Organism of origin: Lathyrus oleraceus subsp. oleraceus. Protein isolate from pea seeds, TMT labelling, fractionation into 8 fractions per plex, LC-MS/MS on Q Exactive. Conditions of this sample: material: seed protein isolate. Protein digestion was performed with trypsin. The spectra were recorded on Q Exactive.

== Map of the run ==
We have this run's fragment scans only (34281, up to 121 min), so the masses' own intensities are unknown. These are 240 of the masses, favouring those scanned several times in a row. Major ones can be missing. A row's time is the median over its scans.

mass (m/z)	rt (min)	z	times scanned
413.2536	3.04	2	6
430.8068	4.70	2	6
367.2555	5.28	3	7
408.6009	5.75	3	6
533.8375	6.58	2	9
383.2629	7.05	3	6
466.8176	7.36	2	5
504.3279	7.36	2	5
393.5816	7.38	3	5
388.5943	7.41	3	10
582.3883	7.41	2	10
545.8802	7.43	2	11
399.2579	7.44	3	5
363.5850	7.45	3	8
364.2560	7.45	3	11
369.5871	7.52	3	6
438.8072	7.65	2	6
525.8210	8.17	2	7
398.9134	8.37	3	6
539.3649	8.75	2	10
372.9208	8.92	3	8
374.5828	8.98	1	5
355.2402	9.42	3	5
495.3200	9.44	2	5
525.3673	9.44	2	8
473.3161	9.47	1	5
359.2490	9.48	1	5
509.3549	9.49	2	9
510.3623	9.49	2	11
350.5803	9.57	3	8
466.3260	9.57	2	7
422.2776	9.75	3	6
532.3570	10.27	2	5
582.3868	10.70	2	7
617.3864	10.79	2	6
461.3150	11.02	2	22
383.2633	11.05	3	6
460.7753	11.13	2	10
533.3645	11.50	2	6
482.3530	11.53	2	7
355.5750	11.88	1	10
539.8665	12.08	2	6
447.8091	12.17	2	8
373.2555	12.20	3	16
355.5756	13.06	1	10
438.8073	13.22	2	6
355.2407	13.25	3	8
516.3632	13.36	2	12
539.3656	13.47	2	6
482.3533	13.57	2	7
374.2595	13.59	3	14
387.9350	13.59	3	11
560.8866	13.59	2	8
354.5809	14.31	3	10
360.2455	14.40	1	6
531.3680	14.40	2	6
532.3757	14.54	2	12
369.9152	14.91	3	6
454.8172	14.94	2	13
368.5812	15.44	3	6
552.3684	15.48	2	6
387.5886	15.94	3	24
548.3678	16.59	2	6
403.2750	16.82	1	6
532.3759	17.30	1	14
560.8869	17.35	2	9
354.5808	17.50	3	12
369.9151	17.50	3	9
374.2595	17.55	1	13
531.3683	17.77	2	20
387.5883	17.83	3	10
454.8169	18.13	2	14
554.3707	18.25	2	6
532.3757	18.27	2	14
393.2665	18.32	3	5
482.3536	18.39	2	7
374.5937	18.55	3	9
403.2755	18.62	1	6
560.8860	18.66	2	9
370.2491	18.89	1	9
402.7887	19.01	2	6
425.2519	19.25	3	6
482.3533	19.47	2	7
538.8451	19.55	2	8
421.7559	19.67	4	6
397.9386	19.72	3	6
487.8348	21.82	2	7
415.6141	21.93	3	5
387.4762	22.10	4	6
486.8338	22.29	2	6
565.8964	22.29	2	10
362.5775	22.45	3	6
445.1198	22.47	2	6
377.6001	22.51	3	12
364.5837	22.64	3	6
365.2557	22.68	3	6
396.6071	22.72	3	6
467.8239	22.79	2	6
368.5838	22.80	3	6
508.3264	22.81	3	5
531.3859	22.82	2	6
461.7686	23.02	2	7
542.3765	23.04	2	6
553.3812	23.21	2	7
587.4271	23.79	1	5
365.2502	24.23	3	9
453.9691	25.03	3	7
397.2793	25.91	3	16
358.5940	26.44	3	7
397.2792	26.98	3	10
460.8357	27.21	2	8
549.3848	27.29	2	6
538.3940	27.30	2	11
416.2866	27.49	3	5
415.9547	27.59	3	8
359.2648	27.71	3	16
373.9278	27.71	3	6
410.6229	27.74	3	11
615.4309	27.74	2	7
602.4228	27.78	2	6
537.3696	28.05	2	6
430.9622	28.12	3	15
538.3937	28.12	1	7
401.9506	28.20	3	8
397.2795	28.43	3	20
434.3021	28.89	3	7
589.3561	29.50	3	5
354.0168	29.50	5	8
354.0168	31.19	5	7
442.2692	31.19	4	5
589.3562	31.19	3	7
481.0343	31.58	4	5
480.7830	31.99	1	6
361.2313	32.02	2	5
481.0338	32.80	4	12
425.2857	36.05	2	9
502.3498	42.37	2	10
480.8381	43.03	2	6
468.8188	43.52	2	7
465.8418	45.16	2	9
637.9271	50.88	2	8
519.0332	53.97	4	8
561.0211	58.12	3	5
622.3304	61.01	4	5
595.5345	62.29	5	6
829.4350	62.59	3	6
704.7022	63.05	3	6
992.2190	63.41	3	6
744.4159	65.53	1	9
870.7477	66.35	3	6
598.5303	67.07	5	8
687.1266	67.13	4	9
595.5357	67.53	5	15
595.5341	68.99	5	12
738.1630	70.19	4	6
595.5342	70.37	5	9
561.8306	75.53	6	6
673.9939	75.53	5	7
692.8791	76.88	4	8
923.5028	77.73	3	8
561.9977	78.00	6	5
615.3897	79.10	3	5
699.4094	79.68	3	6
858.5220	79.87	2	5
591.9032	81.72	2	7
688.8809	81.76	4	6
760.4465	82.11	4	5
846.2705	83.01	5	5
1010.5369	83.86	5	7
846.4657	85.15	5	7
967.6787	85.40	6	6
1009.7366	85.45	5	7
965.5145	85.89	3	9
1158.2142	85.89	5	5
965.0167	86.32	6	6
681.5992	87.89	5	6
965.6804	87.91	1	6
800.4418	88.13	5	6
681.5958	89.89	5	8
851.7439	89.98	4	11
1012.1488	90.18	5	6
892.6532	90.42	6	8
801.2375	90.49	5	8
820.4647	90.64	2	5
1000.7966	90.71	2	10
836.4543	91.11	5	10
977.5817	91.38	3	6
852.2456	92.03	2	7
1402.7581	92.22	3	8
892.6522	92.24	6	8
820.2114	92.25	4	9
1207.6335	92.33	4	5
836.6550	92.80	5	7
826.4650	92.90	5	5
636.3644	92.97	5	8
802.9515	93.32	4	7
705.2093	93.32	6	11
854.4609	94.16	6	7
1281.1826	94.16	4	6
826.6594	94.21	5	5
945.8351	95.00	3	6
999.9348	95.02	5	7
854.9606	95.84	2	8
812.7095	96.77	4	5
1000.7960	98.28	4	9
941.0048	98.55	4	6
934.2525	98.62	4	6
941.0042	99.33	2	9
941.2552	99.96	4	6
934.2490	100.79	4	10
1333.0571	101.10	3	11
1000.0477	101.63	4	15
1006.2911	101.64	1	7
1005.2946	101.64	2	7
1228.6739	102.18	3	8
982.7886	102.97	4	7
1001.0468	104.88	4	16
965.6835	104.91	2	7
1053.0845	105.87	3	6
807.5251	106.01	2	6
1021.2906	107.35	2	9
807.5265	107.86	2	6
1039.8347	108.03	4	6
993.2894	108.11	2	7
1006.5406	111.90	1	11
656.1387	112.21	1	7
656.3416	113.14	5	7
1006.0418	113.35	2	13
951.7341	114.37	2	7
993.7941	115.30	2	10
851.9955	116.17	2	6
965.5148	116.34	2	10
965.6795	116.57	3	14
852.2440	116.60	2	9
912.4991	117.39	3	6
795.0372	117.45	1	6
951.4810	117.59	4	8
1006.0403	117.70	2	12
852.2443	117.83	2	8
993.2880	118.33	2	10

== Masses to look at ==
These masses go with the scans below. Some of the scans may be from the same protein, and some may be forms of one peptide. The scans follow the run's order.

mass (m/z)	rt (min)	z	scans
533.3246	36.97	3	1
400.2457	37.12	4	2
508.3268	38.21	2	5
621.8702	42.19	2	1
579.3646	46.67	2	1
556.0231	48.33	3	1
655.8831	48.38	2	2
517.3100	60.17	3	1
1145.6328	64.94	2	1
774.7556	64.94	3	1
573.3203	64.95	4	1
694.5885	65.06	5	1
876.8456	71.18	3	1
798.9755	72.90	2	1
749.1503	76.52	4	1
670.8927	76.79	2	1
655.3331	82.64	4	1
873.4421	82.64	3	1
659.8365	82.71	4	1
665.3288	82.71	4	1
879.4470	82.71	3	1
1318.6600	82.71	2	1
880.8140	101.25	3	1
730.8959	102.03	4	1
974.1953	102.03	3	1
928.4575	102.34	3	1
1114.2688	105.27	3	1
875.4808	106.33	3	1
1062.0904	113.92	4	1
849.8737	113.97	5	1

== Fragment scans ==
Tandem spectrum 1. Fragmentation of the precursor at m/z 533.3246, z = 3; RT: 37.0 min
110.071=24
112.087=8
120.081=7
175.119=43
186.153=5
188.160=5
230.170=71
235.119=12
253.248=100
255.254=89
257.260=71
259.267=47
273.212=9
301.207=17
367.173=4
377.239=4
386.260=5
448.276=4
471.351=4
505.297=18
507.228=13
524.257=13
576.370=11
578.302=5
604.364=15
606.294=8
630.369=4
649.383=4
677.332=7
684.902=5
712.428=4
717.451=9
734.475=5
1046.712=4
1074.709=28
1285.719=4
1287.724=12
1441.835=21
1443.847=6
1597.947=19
Identified fragments: cleaved tag = 230.170, y1 = 175.119, b6 = 1074.709, imm(H) = 110.071, b3 = 505.297, b1 = 301.207, b4 = 604.364, y4 = 524.257, y4-17 = 507.228, a4 = 576.370, a1 = 273.212, b5 = 717.451, imm(R-17) = 112.087, imm(F) = 120.081, a6 = 1046.712, b2 = 448.276, y9^2 = 649.383, b9^2 = 712.428
Candidate: (+229.16)-AFGVIK(+229.16)PHDR, high, 99%
Source protein: Pyruvate kinase (KIW84_064783, A0A9D5A6L6)

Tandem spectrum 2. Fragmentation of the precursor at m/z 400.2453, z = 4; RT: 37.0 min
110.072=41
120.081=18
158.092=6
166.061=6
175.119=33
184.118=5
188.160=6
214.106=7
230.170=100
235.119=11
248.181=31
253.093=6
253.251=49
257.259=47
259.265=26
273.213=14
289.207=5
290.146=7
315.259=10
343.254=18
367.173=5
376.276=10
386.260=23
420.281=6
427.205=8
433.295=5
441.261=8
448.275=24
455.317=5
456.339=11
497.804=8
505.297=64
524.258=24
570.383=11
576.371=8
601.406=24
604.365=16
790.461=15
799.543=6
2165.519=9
The same neutral mass as scan 1, at another charge and at about the same time. Shared peaks include scan 1's b2, b3, b4, y1 and y4.
Identified fragments: cleaved tag = 230.170, b3 = 505.297, imm(H) = 110.072, y1 = 175.119, b2 = 448.275, y4 = 524.258, imm(F) = 120.081, b4 = 604.365, a1 = 273.213, y3 = 427.205, a4 = 576.371, y5^2 = 441.261, y6^2 = 497.804, y3^2 = 214.106, y2 = 290.146, a2 = 420.281, y1-17 = 158.092
Candidate: (+229.16)-AFGVIK(+229.16)PHDR, high, 99%
Source protein: Pyruvate kinase (KIW84_064783, A0A9D5A6L6)

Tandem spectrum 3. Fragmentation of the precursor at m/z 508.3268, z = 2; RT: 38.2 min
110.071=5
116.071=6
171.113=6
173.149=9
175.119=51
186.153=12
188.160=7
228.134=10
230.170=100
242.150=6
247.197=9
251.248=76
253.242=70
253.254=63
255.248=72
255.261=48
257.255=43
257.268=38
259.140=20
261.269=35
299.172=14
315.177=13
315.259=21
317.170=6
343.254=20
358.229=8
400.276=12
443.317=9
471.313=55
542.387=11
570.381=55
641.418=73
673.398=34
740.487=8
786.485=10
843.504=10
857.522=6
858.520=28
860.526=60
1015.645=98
Identified fragments: cleaved tag = 230.170, parent = 1015.645, b5 = 641.418, b4 = 570.381, b3 = 471.313, y1 = 175.119, y7 = 673.398, a1 = 315.259, b1 = 343.254, y2-17 = 259.140, int(GAVA) = 299.172, b2 = 400.276, a4 = 542.387, int(GAV) = 228.134, a3 = 443.317, b6 = 740.487, int(AVA) = 242.150
Candidate: (+229.16)-IGAVAVTR, high, 99%
Source protein: Outer envelope pore protein 16 (KIW84_057846, A0A9D4X498)

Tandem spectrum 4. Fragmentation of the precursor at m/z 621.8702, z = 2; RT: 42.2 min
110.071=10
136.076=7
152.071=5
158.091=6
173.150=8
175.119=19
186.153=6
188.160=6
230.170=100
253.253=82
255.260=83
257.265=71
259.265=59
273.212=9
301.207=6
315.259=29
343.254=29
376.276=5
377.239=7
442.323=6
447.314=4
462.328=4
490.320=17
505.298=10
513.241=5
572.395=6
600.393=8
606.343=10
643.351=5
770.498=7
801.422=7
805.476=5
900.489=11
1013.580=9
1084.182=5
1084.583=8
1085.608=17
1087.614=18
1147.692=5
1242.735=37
Identified fragments: cleaved tag = 230.170, parent = 1242.735, b1 = 343.254, a1 = 315.259, y1 = 175.119, y9 = 900.489, b4 = 600.393, b6 = 770.498, y8 = 801.422, y1-17 = 158.091, b2 = 442.323, a4 = 572.395, y6 = 643.351, y5-17 = 513.241
Candidate: (+229.16)-IVGTLGPNSR, high, 99%
Source protein: Pyruvate kinase (KIW84_064783, A0A9D5A6L6)

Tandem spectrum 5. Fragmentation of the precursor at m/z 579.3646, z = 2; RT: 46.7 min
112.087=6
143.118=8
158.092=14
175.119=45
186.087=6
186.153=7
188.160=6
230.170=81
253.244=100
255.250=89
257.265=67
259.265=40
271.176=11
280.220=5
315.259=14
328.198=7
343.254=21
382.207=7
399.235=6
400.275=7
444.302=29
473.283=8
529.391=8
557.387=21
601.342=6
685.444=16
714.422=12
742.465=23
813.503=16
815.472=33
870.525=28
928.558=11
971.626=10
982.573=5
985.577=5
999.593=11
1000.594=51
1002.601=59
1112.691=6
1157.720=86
Identified fragments: parent = 1157.720, cleaved tag = 230.170, y1 = 175.119, y8 = 815.472, b2 = 444.302, b7 = 870.525, b5 = 742.465, b1 = 343.254, b3 = 557.387, b6 = 813.503, b4 = 685.444, a1 = 315.259, y1-17 = 158.092, y7 = 714.422, y2-17 = 271.176, y5 = 473.283, a3 = 529.391, y3-17 = 328.198, imm(R-17) = 112.087, y4-17 = 399.235, y6 = 601.342, int(GAG) = 186.087
Candidate: (+229.16)-LTIQGAGLR, high, 99%
Source protein: Enoyl reductase (ER) domain-containing protein (KIW84_015518, A0A9D5BR15)

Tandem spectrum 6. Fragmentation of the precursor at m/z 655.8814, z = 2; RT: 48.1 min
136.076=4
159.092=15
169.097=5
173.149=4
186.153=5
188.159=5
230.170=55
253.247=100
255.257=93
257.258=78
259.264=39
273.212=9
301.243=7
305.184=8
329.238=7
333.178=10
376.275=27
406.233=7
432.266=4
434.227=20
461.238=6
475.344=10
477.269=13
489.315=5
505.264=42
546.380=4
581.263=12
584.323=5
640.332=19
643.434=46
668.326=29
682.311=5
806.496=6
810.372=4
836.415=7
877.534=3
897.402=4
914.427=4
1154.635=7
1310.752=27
Identified fragments: cleaved tag = 230.170, y4 = 643.434, b3 = 505.264, b4 = 668.326, y1 = 376.275, parent = 1310.752, b2 = 434.227, a4 = 640.332, a3 = 477.269, y2 = 475.344, b1 = 333.178, a1 = 305.184, a2 = 406.233, b6 = 836.415, y5 = 806.496, imm(Y) = 136.076, y3 = 546.380, y6 = 877.534
Candidate: [+229.1629]-CTAYPAVK[+229.1629], fairly high, 90%
Source protein: Protein DJ-1 D (KIW84_054138, A0A9D4WV12)

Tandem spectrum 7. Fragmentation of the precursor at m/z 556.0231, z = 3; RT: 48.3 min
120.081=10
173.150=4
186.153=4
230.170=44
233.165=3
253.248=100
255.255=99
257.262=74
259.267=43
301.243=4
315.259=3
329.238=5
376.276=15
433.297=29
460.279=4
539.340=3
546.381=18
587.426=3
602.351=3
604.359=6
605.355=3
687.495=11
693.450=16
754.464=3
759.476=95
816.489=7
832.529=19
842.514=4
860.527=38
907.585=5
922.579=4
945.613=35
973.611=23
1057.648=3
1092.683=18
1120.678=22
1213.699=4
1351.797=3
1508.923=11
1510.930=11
Identified fragments: b3 = 759.476, cleaved tag = 230.170, b4 = 860.527, a5 = 945.613, y2 = 433.297, b5 = 973.611, b6 = 1120.678, a4 = 832.529, a6 = 1092.683, y3 = 546.381, y4 = 693.450, y1 = 376.276, imm(F) = 120.081, y6 = 907.585, b4-18 = 842.514, b1 = 587.426
Candidate: (+229.16)-K(+229.16)GDTIFIGK(+229.16), high, 99%
Source protein: Pyruvate kinase (KIW84_064783, A0A9D5A6L6)

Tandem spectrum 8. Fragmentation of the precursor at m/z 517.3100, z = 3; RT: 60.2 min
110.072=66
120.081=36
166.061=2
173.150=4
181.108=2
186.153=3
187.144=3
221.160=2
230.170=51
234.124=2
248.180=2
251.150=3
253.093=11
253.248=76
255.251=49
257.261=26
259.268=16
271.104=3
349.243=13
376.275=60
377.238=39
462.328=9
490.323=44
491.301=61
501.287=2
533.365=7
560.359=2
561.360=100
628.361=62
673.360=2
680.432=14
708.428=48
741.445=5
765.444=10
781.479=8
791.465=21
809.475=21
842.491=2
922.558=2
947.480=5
Identified fragments: b3 = 561.360, imm(H) = 110.072, y3 = 628.361, y2 = 491.301, y1 = 376.275, cleaved tag = 230.170, b4 = 708.428, b2 = 490.323, b1 = 377.238, imm(F) = 120.081, b5-18 = 791.465, b5 = 809.475, a4 = 680.432, a1 = 349.243, int(HD) = 253.093, a2 = 462.328, a5 = 781.479, a3 = 533.365, y4 = 741.445, int(LH) = 251.150, y5 = 842.491, b6 = 922.558
Candidate: (+229.16)-FLAFTLHDK(+229.16), high, 99%
Source protein: isoamylase (KIW84_051671, A0A9D4WN97)

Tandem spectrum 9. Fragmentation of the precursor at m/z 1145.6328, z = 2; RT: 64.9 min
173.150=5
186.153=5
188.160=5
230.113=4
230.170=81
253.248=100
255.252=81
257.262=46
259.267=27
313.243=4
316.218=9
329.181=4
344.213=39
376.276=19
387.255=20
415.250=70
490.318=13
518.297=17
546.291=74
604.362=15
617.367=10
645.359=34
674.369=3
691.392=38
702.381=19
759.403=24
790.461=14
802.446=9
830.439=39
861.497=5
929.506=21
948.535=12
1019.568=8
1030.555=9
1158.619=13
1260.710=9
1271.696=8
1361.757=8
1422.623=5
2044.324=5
Identified fragments: cleaved tag = 230.170, b3 = 546.291, b2 = 415.250, b7 = 830.439, b1 = 344.213, y4 = 691.392, b4 = 645.359, b6 = 759.403, b8 = 929.506, a2 = 387.255, b5 = 702.381, y1 = 376.276, a3 = 518.297, y3 = 604.362, y5 = 790.461, b11 = 1158.619, y2 = 490.318, y7 = 948.535, a4 = 617.367, a7 = 802.446, a1 = 316.218, b9 = 1030.555, y11 = 1260.710, y12 = 1361.757, y8 = 1019.568, b12 = 1271.696, y6 = 861.497, int(GAVT) = 329.181, int(TGA) = 230.113, y4-17 = 674.369
Candidate: (+229.16)-NAMVGGAVTGALASAVSNNK(+229.16), high, 99%
Source protein: Outer envelope pore protein 16 (KIW84_057846, A0A9D4X498)

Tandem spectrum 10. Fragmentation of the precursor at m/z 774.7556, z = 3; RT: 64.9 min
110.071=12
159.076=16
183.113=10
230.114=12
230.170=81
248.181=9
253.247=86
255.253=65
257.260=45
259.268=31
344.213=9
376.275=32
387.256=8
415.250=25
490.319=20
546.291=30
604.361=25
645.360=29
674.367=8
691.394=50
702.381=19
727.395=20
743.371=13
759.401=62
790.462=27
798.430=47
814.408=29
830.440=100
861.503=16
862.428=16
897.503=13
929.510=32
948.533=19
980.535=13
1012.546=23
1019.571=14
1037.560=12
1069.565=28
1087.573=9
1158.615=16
Identified fragments: none
Candidate: no peptide assigned

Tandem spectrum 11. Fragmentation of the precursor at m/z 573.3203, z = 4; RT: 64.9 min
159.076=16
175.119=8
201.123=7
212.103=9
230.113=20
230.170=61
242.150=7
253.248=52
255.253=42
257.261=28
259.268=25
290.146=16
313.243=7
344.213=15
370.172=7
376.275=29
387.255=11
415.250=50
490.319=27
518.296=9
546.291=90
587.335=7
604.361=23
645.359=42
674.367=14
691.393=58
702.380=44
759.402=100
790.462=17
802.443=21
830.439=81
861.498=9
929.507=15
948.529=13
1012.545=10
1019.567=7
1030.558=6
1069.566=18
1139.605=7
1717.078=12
The same neutral mass as scan 9, at another charge and at about the same time. Shared peaks include scan 9's y1, y2, y3, y4, y5, y6, y7 and y8.
Identified fragments: b6 = 759.402, b3 = 546.291, b7 = 830.439, cleaved tag = 230.170, y4 = 691.393, b2 = 415.250, b5 = 702.380, b4 = 645.359, y1 = 376.275, y2 = 490.319, y3 = 604.361, a7 = 802.443, int(TGA) = 230.113, b10-18 = 1069.566, y5 = 790.462, int(TG) = 159.076, b8 = 929.507, b1 = 344.213, y4-17 = 674.367, y7 = 948.529, a2 = 387.255, b9-18 = 1012.545, a3 = 518.296, int(TGA-18) = 212.103, y6 = 861.498, int(GAL) = 242.150, y3-17 = 587.335, int(VT) = 201.123, y8 = 1019.567, b9 = 1030.558
Candidate: (+229.16)-NAMVGGAVTGALASAVSNNK(+229.16), high, 99%
Source protein: Outer envelope pore protein 16 (KIW84_057846, A0A9D4X498)

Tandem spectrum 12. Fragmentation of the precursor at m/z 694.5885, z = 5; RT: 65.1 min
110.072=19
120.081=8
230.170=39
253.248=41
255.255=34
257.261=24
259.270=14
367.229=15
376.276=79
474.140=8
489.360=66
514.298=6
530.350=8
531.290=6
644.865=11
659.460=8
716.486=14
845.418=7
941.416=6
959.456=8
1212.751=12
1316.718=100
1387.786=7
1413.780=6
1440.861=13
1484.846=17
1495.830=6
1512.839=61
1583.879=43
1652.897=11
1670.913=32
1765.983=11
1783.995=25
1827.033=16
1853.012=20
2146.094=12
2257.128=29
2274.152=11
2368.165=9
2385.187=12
Identified fragments: b7 = 1316.718, y1 = 376.276, y2 = 489.360, b9 = 1512.839, b10 = 1583.879, cleaved tag = 230.170, b11 = 1670.913, b16 = 2257.128, b12 = 1783.995, imm(H) = 110.072, a9 = 1484.846, b1 = 367.229, y5 = 716.486, b17 = 2385.187, b11-18 = 1652.897, b12-18 = 1765.983, b17-17 = 2368.165, y4 = 659.460, imm(F) = 120.081, int(C[+47.9847]HGQ) = 474.140, b6 = 959.456, b5 = 845.418, b2 = 514.298, b8 = 1413.780
Candidate: [+229.1629]-HFMEANK[+229.1629]PVASIC[+47.9847]HGQQILAAGGLLK[+229.1629], very low, 35%
Source protein: Protein DJ-1 D (KIW84_054138, A0A9D4WV12), if the peptide is right

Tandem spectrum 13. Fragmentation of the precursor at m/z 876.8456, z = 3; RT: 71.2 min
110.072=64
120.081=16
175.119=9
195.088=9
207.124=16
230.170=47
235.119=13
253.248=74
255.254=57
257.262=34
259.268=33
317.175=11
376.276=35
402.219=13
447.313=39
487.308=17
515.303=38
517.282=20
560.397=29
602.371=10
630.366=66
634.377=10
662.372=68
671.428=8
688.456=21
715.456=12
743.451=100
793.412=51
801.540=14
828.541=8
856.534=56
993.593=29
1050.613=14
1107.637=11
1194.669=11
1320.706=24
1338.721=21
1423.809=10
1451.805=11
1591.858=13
Identified fragments: b5 = 743.451, b4 = 630.366, imm(H) = 110.072, b6 = 856.534, cleaved tag = 230.170, y2 = 447.313, y1 = 376.276, b7 = 993.593, y3 = 560.397, b12-18 = 1320.706, b12 = 1338.721, y4 = 688.456, b3 = 517.282, imm(F) = 120.081, b8 = 1050.613, y5 = 801.540, b15-18 = 1591.858, a5 = 715.456, b10 = 1194.669, b9 = 1107.637, b13 = 1451.805, a4 = 602.371, a13 = 1423.809, int(HG) = 195.088, y4-17 = 671.428, a6 = 828.541
Candidate: (+229.16)-GETLLIHGGSSGIGTFAIQIAK(+229.16), high, 99%
Source protein: Enoyl reductase (ER) domain-containing protein (KIW84_015518, A0A9D5BR15)

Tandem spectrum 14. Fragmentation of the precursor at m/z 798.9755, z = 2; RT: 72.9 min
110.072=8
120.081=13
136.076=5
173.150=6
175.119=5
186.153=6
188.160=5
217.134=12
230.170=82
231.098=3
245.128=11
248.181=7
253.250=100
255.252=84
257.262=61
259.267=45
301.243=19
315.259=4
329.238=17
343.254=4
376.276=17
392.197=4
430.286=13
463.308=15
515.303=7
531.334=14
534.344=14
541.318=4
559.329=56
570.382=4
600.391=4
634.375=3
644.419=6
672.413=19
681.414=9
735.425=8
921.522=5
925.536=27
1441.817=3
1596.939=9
Identified fragments: cleaved tag = 230.170, b3 = 559.329, y6 = 925.536, b4 = 672.413, a1 = 301.243, b1 = 329.238, y1 = 376.276, y2 = 463.308, y3 = 534.344, a3 = 531.334, b2 = 430.286, imm(F) = 120.081, parent = 1596.939, y4 = 681.414, a4 = 644.419, int(PFF) = 392.197, b3-18 = 541.318
Candidate: (+229.16)-VTELPFFASK(+229.16), high, 99%
Source protein: Malate dehydrogenase (KIW84_025062, A0A9D4YJF5)

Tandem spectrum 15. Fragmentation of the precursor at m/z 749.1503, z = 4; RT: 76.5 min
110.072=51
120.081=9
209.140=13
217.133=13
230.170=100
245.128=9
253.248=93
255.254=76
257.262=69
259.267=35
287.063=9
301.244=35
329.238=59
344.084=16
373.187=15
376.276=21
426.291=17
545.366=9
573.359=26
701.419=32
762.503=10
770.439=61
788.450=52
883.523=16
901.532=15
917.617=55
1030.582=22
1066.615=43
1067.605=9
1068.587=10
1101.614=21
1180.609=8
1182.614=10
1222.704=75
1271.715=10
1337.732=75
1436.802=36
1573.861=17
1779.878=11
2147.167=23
Identified fragments: cleaved tag = 230.170, y8 = 1337.732, y7 = 1222.704, b5-18 = 770.439, b1 = 329.238, y4 = 917.617, b5 = 788.450, imm(H) = 110.072, y5 = 1066.615, y9 = 1436.802, a1 = 301.244, b4 = 701.419, b3 = 573.359, b7 = 1030.582, b8 = 1101.614, y1 = 376.276, y10 = 1573.861, b2 = 426.291, int(GC[+45.9877]H) = 344.084, b6-18 = 883.523, b6 = 901.532, int(PFQ) = 373.187, int(PF-28) = 217.133, y12 = 1779.878, b10 = 1271.715, imm(F) = 120.081, int(C[+45.9877]H) = 287.063, a3 = 545.366, int(PF) = 245.128
Candidate: [+229.1629]-VPFQSLEALGC[+45.9877]HVDGVC[+45.9877]PSK[+229.1629]K[+229.1629], fairly high, 90%
Source protein: Protein DJ-1 D (KIW84_054138, A0A9D4WV12)

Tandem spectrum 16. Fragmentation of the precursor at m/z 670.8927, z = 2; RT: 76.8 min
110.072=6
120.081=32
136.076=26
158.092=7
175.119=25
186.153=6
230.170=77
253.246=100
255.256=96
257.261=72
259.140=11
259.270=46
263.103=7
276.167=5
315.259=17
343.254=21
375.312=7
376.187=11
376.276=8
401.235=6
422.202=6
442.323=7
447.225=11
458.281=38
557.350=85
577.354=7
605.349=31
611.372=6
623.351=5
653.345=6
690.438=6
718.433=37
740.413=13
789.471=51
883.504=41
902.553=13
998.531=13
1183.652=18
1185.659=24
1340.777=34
Identified fragments: cleaved tag = 230.170, b5 = 789.471, y7 = 883.504, b2 = 458.281, b4 = 718.433, parent = 1340.777, imm(F) = 120.081, b3 = 605.349, imm(Y) = 136.076, y1 = 175.119, b1 = 343.254, a1 = 315.259, b6 = 902.553, y8 = 998.531, int(DFLA) = 447.225, y2-17 = 259.140, int(DFL) = 376.187, y1-17 = 158.092, a3 = 577.354, a4 = 690.438, y3-17 = 422.202, y2 = 276.167, y5 = 623.351
Candidate: (+229.16)-IDFLALYTR, high, 99%
Source protein: Pyruvate kinase (KIW84_064783, A0A9D5A6L6)

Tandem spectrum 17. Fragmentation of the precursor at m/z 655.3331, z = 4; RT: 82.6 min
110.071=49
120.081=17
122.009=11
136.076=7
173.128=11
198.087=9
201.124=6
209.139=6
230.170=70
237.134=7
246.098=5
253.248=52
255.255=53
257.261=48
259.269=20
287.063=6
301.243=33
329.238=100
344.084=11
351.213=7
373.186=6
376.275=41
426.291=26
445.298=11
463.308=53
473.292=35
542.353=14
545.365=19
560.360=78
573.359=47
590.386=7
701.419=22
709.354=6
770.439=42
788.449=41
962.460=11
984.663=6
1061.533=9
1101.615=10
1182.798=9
Identified fragments: none
Candidate: no confident match

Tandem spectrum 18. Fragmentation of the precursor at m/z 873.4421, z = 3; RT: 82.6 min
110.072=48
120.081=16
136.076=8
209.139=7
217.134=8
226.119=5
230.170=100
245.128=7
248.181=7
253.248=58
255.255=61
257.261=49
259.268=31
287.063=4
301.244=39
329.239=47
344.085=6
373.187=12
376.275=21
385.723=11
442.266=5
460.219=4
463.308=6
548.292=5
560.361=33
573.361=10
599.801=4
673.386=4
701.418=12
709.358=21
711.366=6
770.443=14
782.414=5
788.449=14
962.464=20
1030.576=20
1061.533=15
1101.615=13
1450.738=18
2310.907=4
Identified fragments: cleaved tag = 230.170, imm(H) = 110.072, b1 = 329.239, a1 = 301.244, y3 = 560.361, y4 = 709.358, y1 = 376.275, b7 = 1030.576, y7 = 962.464, imm(F) = 120.081, y8 = 1061.533, b5 = 788.449, b5-18 = 770.443, b8 = 1101.615, int(PFQ) = 373.187, b4 = 701.418, b3 = 573.361, int(PF-28) = 217.134, int(PF) = 245.128, y2 = 463.308, int(GC[+45.9877]H) = 344.085, int(C[+45.9877]H) = 287.063, int(PFQS) = 460.219, y9^2 = 599.801
Candidate: [+229.1629]-VPFQSLEALGC[+45.9877]HVD[-18.0106]GVC[+45.9877]PSK[+229.1629], low, 40%
Source protein: Protein DJ-1 D (KIW84_054138, A0A9D4WV12), if the peptide is right

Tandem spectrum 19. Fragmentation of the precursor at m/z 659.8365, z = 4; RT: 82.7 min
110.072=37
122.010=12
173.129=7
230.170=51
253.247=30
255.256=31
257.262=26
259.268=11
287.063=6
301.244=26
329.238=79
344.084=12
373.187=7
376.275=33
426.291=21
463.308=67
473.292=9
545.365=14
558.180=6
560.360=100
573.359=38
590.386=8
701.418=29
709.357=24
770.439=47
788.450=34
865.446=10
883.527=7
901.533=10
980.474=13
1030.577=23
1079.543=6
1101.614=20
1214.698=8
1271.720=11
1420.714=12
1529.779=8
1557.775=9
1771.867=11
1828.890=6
Against scan 15, the neutral mass is about 357.26 Da lighter. The peaks in common include that scan's b3, b4, b5, b6, b7, b8, b10 and y1. Moved by the same mass: scan 15's y4 to 560.360 (y3 here), y5 to 709.357 (y4 here), y7 to 865.446 (y6 here), y8 to 980.474 (y7 here), y9 to 1079.543 (y8 here).
Identified fragments: y3 = 560.360, b1 = 329.238, y2 = 463.308, cleaved tag = 230.170, b5-18 = 770.439, b3 = 573.359, imm(H) = 110.072, b5 = 788.450, y1 = 376.275, b4 = 701.418, a1 = 301.244, y4 = 709.357, b7 = 1030.577, b2 = 426.291, b8 = 1101.614, a3 = 545.365, y7 = 980.474, int(GC[+45.9877]H) = 344.084, b11 = 1420.714, b14 = 1771.867, b10 = 1271.720, y6 = 865.446, b6 = 901.533, b12 = 1557.775, b9 = 1214.698, a12 = 1529.779, b6-18 = 883.527, int(PFQ) = 373.187, y8 = 1079.543, b15 = 1828.890, int(C[+45.9877]H) = 287.063
Candidate: [+229.1629]-VPFQSLEALGC[+45.9877]HVDGVC[+45.9877]PSK[+229.1629], fairly high, 90%
Source protein: Protein DJ-1 D (KIW84_054138, A0A9D4WV12)

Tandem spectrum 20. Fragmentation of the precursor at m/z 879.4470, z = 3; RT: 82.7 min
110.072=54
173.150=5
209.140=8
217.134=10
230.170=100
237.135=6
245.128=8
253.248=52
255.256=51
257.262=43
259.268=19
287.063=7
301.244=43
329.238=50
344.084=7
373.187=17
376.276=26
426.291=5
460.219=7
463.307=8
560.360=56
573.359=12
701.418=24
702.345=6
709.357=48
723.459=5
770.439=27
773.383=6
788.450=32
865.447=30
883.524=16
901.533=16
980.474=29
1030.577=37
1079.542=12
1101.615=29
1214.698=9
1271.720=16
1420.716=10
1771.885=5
The same neutral mass as scan 19, at another charge and at about the same time. Recurring here: scan 19's b14, y1, y2, y3, y4, y6, y7 and y8.
Identified fragments: cleaved tag = 230.170, y3 = 560.360, imm(H) = 110.072, b1 = 329.238, y4 = 709.357, a1 = 301.244, b7 = 1030.577, b5 = 788.450, y6 = 865.447, b8 = 1101.615, y7 = 980.474, b5-18 = 770.439, y1 = 376.276, b4 = 701.418, int(PFQ) = 373.187, b10 = 1271.720, b6 = 901.533, b6-18 = 883.524, b3 = 573.359, y8 = 1079.542, int(PF-28) = 217.134, b11 = 1420.716, b9 = 1214.698, y2 = 463.307, int(HV-28) = 209.140, int(PF) = 245.128, int(PFQS) = 460.219, int(GC[+45.9877]H) = 344.084, int(C[+45.9877]H) = 287.063, int(HV) = 237.135, int(PFQSLE) = 702.345, b2 = 426.291, b14 = 1771.885
Candidate: [+229.1629]-VPFQSLEALGC[+45.9877]HVDGVC[+45.9877]PSK[+229.1629], fairly high, 90%
Source protein: Protein DJ-1 D (KIW84_054138, A0A9D4WV12)

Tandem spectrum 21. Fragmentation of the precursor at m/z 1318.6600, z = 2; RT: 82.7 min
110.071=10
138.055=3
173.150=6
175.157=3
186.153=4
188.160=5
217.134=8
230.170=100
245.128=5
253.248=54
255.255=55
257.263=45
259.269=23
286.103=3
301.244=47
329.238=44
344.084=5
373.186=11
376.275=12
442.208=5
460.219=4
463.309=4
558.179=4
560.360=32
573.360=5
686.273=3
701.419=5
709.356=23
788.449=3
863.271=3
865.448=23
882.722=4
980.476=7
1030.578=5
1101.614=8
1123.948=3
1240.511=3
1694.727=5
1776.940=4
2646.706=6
The same neutral mass as scan 19, at another charge and at about the same time. Recurring here: scan 19's b7, b8, y1, y2, y3, y4, y6 and y7.
Identified fragments: cleaved tag = 230.170, a1 = 301.244, b1 = 329.238, y3 = 560.360, y4 = 709.356, y6 = 865.448, y1 = 376.275, int(PFQ) = 373.186, imm(H) = 110.071, b8 = 1101.614, y7 = 980.476, b7 = 1030.578, int(GC[+45.9877]H) = 344.084, b4 = 701.419, b3 = 573.360, int(PFQS) = 460.219, y2 = 463.309, b5 = 788.449
Candidate: [+229.1629]-VPFQSLEALGC[+45.9877]HVDGVC[+45.9877]PSK[+229.1629], fairly high, 90%
Source protein: Protein DJ-1 D (KIW84_054138, A0A9D4WV12)

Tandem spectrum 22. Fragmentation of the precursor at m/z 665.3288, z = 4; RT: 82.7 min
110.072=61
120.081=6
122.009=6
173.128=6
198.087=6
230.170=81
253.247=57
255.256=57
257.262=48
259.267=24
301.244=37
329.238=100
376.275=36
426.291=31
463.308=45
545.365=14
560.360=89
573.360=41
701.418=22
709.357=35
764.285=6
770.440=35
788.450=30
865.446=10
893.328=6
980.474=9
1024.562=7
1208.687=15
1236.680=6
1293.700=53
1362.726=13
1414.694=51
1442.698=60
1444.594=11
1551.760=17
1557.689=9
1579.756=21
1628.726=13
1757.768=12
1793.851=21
Identified fragments: none
Candidate: unassigned

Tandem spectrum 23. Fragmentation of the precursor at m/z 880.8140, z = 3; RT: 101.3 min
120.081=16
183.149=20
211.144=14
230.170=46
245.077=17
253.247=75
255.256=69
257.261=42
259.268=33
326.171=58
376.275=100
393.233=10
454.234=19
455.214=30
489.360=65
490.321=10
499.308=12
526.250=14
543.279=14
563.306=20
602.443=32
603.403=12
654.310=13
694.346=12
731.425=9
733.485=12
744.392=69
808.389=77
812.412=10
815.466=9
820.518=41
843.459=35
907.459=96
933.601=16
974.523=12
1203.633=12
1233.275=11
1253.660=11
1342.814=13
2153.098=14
Identified fragments: y1 = 376.275, b6 = 907.459, b5 = 808.389, b5-64 = 744.392, y2 = 489.360, int(PLD) = 326.171, cleaved tag = 230.170, y5 = 820.518, b6-64 = 843.459, y3 = 602.443, int(PLDE) = 455.214, int(PL-28) = 183.149, b3 = 563.306, int(DE) = 245.077, y6 = 933.601, imm(F) = 120.081, int(PL) = 211.144, int(PLDEA) = 526.250, int(PLDEAQ) = 654.310, b3-64 = 499.308, b4 = 694.346, y4 = 733.485
Candidate: (+229.16)-M(+15.99)SVMNVPLDEAQFISMLLK(+229.16), fairly high, 95%
Source protein: Caffeoyl-CoA O-methyltransferase (KIW84_072428, A0A9D4VLF8)

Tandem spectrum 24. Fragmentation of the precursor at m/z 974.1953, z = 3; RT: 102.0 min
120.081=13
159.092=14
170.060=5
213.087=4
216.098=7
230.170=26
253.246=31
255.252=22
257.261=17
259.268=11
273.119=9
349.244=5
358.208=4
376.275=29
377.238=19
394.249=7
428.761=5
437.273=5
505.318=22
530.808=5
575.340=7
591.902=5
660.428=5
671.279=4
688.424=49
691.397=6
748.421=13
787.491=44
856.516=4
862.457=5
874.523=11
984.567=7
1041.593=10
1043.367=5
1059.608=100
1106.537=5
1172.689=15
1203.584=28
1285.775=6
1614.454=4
Identified fragments: b8 = 1059.608, b4 = 688.424, b5 = 787.491, y1 = 376.275, y8 = 1203.584, cleaved tag = 230.170, y2 = 505.318, b1 = 377.238, b9 = 1172.689, imm(W) = 159.092, y4 = 748.421, imm(F) = 120.081, b6 = 874.523, b8-18 = 1041.593, int(SQG) = 273.119, int(SQ) = 216.098, b3 = 575.340, b7-18 = 984.567, y3 = 691.397, b10 = 1285.775, a4 = 660.428, a1 = 349.244, y5 = 862.457, y7 = 1106.537, int(PD) = 213.087, b6-18 = 856.516
Candidate: (+229.16)-FPTLVSQGLLFVWPDENGWEK(+229.16), high, 99%
Source protein: Rieske domain-containing protein (KIW84_074573, A0A9D4VT61)

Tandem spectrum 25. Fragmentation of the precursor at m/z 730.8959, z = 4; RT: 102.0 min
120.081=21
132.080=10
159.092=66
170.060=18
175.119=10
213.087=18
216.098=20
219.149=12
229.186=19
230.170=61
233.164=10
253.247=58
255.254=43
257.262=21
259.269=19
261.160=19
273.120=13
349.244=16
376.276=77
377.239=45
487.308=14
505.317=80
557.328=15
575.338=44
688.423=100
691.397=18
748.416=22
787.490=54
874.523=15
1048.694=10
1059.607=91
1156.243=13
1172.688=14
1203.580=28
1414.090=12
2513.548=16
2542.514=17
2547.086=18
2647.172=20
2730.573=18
The same neutral mass as scan 24, in a different charge state and at about the same time. The peaks in common include that scan's b6, b8, b9, y1, y2, y3, y4 and y8.
Identified fragments: b4 = 688.423, b8 = 1059.607, y2 = 505.317, y1 = 376.276, imm(W) = 159.092, cleaved tag = 230.170, b5 = 787.490, b1 = 377.239, b3 = 575.338, y8 = 1203.580, y4 = 748.416, imm(F) = 120.081, int(SQ) = 216.098, int(LF) = 261.160, int(PD) = 213.087, y3 = 691.397, a1 = 349.244, b3-18 = 557.328, b6 = 874.523, y2-18 = 487.308, b9 = 1172.688, int(SQG) = 273.120, int(LF-28) = 233.164
Candidate: (+229.16)-FPTLVSQGLLFVWPDENGWEK(+229.16), high, 99%
Source protein: Rieske domain-containing protein (KIW84_074573, A0A9D4VT61)

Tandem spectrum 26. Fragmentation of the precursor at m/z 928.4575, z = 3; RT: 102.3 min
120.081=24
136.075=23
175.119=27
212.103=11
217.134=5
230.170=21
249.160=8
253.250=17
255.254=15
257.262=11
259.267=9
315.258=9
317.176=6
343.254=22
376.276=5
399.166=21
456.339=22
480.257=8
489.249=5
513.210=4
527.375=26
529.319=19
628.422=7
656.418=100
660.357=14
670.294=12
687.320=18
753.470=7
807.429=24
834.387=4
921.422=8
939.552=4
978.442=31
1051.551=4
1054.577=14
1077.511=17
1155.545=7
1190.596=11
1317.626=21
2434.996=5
Identified fragments: b4 = 656.418, y8 = 978.442, y1 = 175.119, b3 = 527.375, imm(F) = 120.081, imm(Y) = 136.075, b1 = 343.254, b2 = 456.339, b10 = 1317.626, int(PWD) = 399.166, cleaved tag = 230.170, y5 = 687.320, y9 = 1077.511, b7 = 1054.577, y5-17 = 670.294, int(PN) = 212.103, y10 = 1190.596, a1 = 315.258, y7 = 921.422, a4 = 628.422, b5 = 753.470, int(PNWD) = 513.210, y6 = 834.387, b6 = 939.552
Candidate: [+229.1629]-IIAEPWDC[+45.9877]GGLYLVGSFPNWDR, fairly high, 90%
Source protein: isoamylase (KIW84_051671, A0A9D4WN97)

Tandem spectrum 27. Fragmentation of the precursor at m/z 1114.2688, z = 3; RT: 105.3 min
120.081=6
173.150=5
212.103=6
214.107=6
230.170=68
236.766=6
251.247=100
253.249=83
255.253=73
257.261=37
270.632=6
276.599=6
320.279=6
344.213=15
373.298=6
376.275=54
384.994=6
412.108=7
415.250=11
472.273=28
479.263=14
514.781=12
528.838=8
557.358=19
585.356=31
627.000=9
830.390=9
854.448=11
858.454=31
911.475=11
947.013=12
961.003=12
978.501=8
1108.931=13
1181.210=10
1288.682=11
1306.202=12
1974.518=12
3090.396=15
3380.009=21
Identified fragments: none
Candidate: no confident match

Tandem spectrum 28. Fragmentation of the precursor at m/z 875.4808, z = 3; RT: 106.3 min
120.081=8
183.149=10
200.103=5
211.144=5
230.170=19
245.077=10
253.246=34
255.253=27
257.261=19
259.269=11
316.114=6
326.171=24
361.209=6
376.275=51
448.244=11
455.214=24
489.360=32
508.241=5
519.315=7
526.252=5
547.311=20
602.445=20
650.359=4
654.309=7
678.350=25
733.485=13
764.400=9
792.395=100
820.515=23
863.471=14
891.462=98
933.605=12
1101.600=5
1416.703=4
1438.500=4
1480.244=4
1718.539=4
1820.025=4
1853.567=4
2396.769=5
Against scan 23, this peptide measures about 16.00 Da lighter. Shared peaks include scan 23's y1, y2, y3, y4, y5 and y6. Moved by the same mass: scan 23's b3 to 547.311, b4 to 678.350, b5 to 792.395, b6 to 891.462.
Identified fragments: b5 = 792.395, b6 = 891.462, y1 = 376.275, y2 = 489.360, b4 = 678.350, int(PLD) = 326.171, int(PLDE) = 455.214, y5 = 820.515, b3 = 547.311, y3 = 602.445, cleaved tag = 230.170, a6 = 863.471, y4 = 733.485, y6 = 933.605, b2 = 448.244, int(PL-28) = 183.149, int(DE) = 245.077, a5 = 764.400, imm(F) = 120.081, int(PLDEAQ) = 654.309, a3 = 519.315, b1 = 361.209, int(DEA) = 316.114, int(PLDEA) = 526.252, b8 = 1101.600, int(PL) = 211.144, int(AQ) = 200.103, b11 = 1416.703, a4 = 650.359
Candidate: (+229.16)-MSVMNVPLDEAQFISMLLK(+229.16), high, 99%
Source protein: Caffeoyl-CoA O-methyltransferase (KIW84_072428, A0A9D4VLF8)

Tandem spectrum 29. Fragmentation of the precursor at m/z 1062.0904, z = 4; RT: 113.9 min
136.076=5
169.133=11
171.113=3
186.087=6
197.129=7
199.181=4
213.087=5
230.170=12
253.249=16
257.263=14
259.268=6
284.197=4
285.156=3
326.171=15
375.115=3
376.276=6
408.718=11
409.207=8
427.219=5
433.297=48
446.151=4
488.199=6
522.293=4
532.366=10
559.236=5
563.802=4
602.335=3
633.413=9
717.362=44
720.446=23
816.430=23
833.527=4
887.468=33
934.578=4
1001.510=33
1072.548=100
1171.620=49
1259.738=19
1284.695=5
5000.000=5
Identified fragments: b9 = 1072.548, b10 = 1171.620, y2 = 433.297, b5 = 717.362, b7 = 887.468, b8 = 1001.510, b6 = 816.430, y5 = 720.446, y10 = 1259.738, int(PVE) = 326.171, cleaved tag = 230.170, int(PV-28) = 169.133, y3 = 532.366, y4 = 633.413, int(PV) = 197.129, y1 = 376.276, int(AN) = 186.087, int(PVET) = 427.219, b11 = 1284.695, imm(Y) = 136.076, y7 = 934.578, int(AVL) = 284.197, y6 = 833.527, int(VA) = 171.113, int(VAN) = 285.156, b4 = 602.335, int(DGSD) = 375.115
Candidate: (+229.16)-AEATDVANAVLDGSDAILLGAETLIGLYPVETISTVGK(+229.16), fairly high, 90%
Source protein: Pyruvate kinase (KIW84_064783, A0A9D5A6L6)

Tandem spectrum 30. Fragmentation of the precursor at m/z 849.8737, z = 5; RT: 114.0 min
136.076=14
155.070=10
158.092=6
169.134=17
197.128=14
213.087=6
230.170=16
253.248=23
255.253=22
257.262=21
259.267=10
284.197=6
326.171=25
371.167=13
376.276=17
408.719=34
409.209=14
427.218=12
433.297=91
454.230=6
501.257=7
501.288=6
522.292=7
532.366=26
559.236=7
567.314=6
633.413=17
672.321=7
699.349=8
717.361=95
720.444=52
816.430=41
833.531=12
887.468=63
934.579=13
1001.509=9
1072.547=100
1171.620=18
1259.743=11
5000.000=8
Same neutral mass as scan 29, at another charge and at about the same time. Recurring here: scan 29's y1, y2, y3, y4, y5, y6, y7 and y10.
Identified fragments: b9 = 1072.547, b5 = 717.361, y2 = 433.297, b7 = 887.468, y5 = 720.444, b6 = 816.430, y3 = 532.366, int(PVE) = 326.171, b10 = 1171.620, y1 = 376.276, int(PV-28) = 169.134, y4 = 633.413, cleaved tag = 230.170, int(PV) = 197.128, imm(Y) = 136.076, y7 = 934.579, y6 = 833.531, int(PVET) = 427.218, y10 = 1259.743, b8 = 1001.509, b5-18 = 699.349, b3 = 501.288, int(AVL) = 284.197
Candidate: (+229.16)-AEATDVANAVLDGSDAILLGAETLIGLYPVETISTVGK(+229.16), fairly high, 90%
Source protein: Pyruvate kinase (KIW84_064783, A0A9D5A6L6)

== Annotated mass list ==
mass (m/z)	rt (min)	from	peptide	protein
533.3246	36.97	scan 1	(+229.16)-AFGVIK(+229.16)PHDR	Pyruvate kinase (A0A9D5A6L6)
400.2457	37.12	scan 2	(+229.16)-AFGVIK(+229.16)PHDR	Pyruvate kinase (A0A9D5A6L6)
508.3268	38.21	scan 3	(+229.16)-IGAVAVTR	Outer envelope pore protein 16 (A0A9D4X498)
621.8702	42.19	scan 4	(+229.16)-IVGTLGPNSR	Pyruvate kinase (A0A9D5A6L6)
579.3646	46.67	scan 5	(+229.16)-LTIQGAGLR	Enoyl reductase (ER) domain-containing protein (A0A9D5BR15)
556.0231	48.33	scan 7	(+229.16)-K(+229.16)GDTIFIGK(+229.16)	Pyruvate kinase (A0A9D5A6L6)
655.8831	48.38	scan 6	[+229.1629]-CTAYPAVK[+229.1629]	Protein DJ-1 D (A0A9D4WV12)
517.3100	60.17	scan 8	(+229.16)-FLAFTLHDK(+229.16)	isoamylase (A0A9D4WN97)
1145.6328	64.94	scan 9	(+229.16)-NAMVGGAVTGALASAVSNNK(+229.16)	Outer envelope pore protein 16 (A0A9D4X498)
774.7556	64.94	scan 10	unknown	-
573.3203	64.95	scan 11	(+229.16)-NAMVGGAVTGALASAVSNNK(+229.16)	Outer envelope pore protein 16 (A0A9D4X498)
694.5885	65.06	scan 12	[+229.1629]-HFMEANK[+229.1629]PVASIC[+47.9847]HGQQILAAGGLLK[+229.1629] (only a guess)	Protein DJ-1 D (A0A9D4WV12), if the peptide is right
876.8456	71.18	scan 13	(+229.16)-GETLLIHGGSSGIGTFAIQIAK(+229.16)	Enoyl reductase (ER) domain-containing protein (A0A9D5BR15)
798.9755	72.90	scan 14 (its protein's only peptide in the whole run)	(+229.16)-VTELPFFASK(+229.16)	Malate dehydrogenase (A0A9D4YJF5) (rests on one peptide)
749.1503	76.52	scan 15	[+229.1629]-VPFQSLEALGC[+45.9877]HVDGVC[+45.9877]PSK[+229.1629]K[+229.1629]	Protein DJ-1 D (A0A9D4WV12)
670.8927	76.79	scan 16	(+229.16)-IDFLALYTR	Pyruvate kinase (A0A9D5A6L6)
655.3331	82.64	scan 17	unknown	-
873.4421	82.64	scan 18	[+229.1629]-VPFQSLEALGC[+45.9877]HVD[-18.0106]GVC[+45.9877]PSK[+229.1629] (only a guess)	Protein DJ-1 D (A0A9D4WV12), if the peptide is right
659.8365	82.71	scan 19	[+229.1629]-VPFQSLEALGC[+45.9877]HVDGVC[+45.9877]PSK[+229.1629]	Protein DJ-1 D (A0A9D4WV12)
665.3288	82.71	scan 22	unknown	-
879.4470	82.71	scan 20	[+229.1629]-VPFQSLEALGC[+45.9877]HVDGVC[+45.9877]PSK[+229.1629]	Protein DJ-1 D (A0A9D4WV12)
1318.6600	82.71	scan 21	[+229.1629]-VPFQSLEALGC[+45.9877]HVDGVC[+45.9877]PSK[+229.1629]	Protein DJ-1 D (A0A9D4WV12)
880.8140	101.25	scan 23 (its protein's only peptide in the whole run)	(+229.16)-M(+15.99)SVMNVPLDEAQFISMLLK(+229.16)	Caffeoyl-CoA O-methyltransferase (A0A9D4VLF8) (rests on one peptide)
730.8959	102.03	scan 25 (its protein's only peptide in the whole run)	(+229.16)-FPTLVSQGLLFVWPDENGWEK(+229.16)	Rieske domain-containing protein (A0A9D4VT61) (rests on one peptide)
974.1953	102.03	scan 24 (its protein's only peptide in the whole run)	(+229.16)-FPTLVSQGLLFVWPDENGWEK(+229.16)	Rieske domain-containing protein (A0A9D4VT61) (rests on one peptide)
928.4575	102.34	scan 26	[+229.1629]-IIAEPWDC[+45.9877]GGLYLVGSFPNWDR	isoamylase (A0A9D4WN97)
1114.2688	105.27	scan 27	unknown	-
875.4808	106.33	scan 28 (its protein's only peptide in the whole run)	(+229.16)-MSVMNVPLDEAQFISMLLK(+229.16)	Caffeoyl-CoA O-methyltransferase (A0A9D4VLF8) (rests on one peptide)
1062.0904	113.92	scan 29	(+229.16)-AEATDVANAVLDGSDAILLGAETLIGLYPVETISTVGK(+229.16)	Pyruvate kinase (A0A9D5A6L6)
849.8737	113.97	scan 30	(+229.16)-AEATDVANAVLDGSDAILLGAETLIGLYPVETISTVGK(+229.16)	Pyruvate kinase (A0A9D5A6L6)

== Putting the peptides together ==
- Scans 1, 2, 4, 7, 16, 29 and 30: 5 peptides of Pyruvate kinase (KIW84_064783, A0A9D5A6L6). These scans cover residues 32-41, 144-152, 221-229, 327-364 and 497-506 of its 526 residues.
- Scans 3, 9 and 11: 2 peptides of Outer envelope pore protein 16 (KIW84_057846, A0A9D4X498). These scans cover residues 36-43 and 102-121 of its 146 residues.
- Scans 5 and 13: 2 peptides of Enoyl reductase (ER) domain-containing protein (KIW84_015518, A0A9D5BR15). These scans cover residues 159-180 and 276-284 of its 344 residues.
- Scans 6, 15, 19, 20 and 21: 3 peptides of Protein DJ-1 D (KIW84_054138, A0A9D4WV12). These scans cover residues 214-234 and 329-336 of its 387 residues. Scans 12 and 18 may belong here too.
- Scans 8 and 26: 2 peptides of isoamylase (KIW84_051671, A0A9D4WN97). These scans cover residues 483-504 and 708-716 of its 785 residues.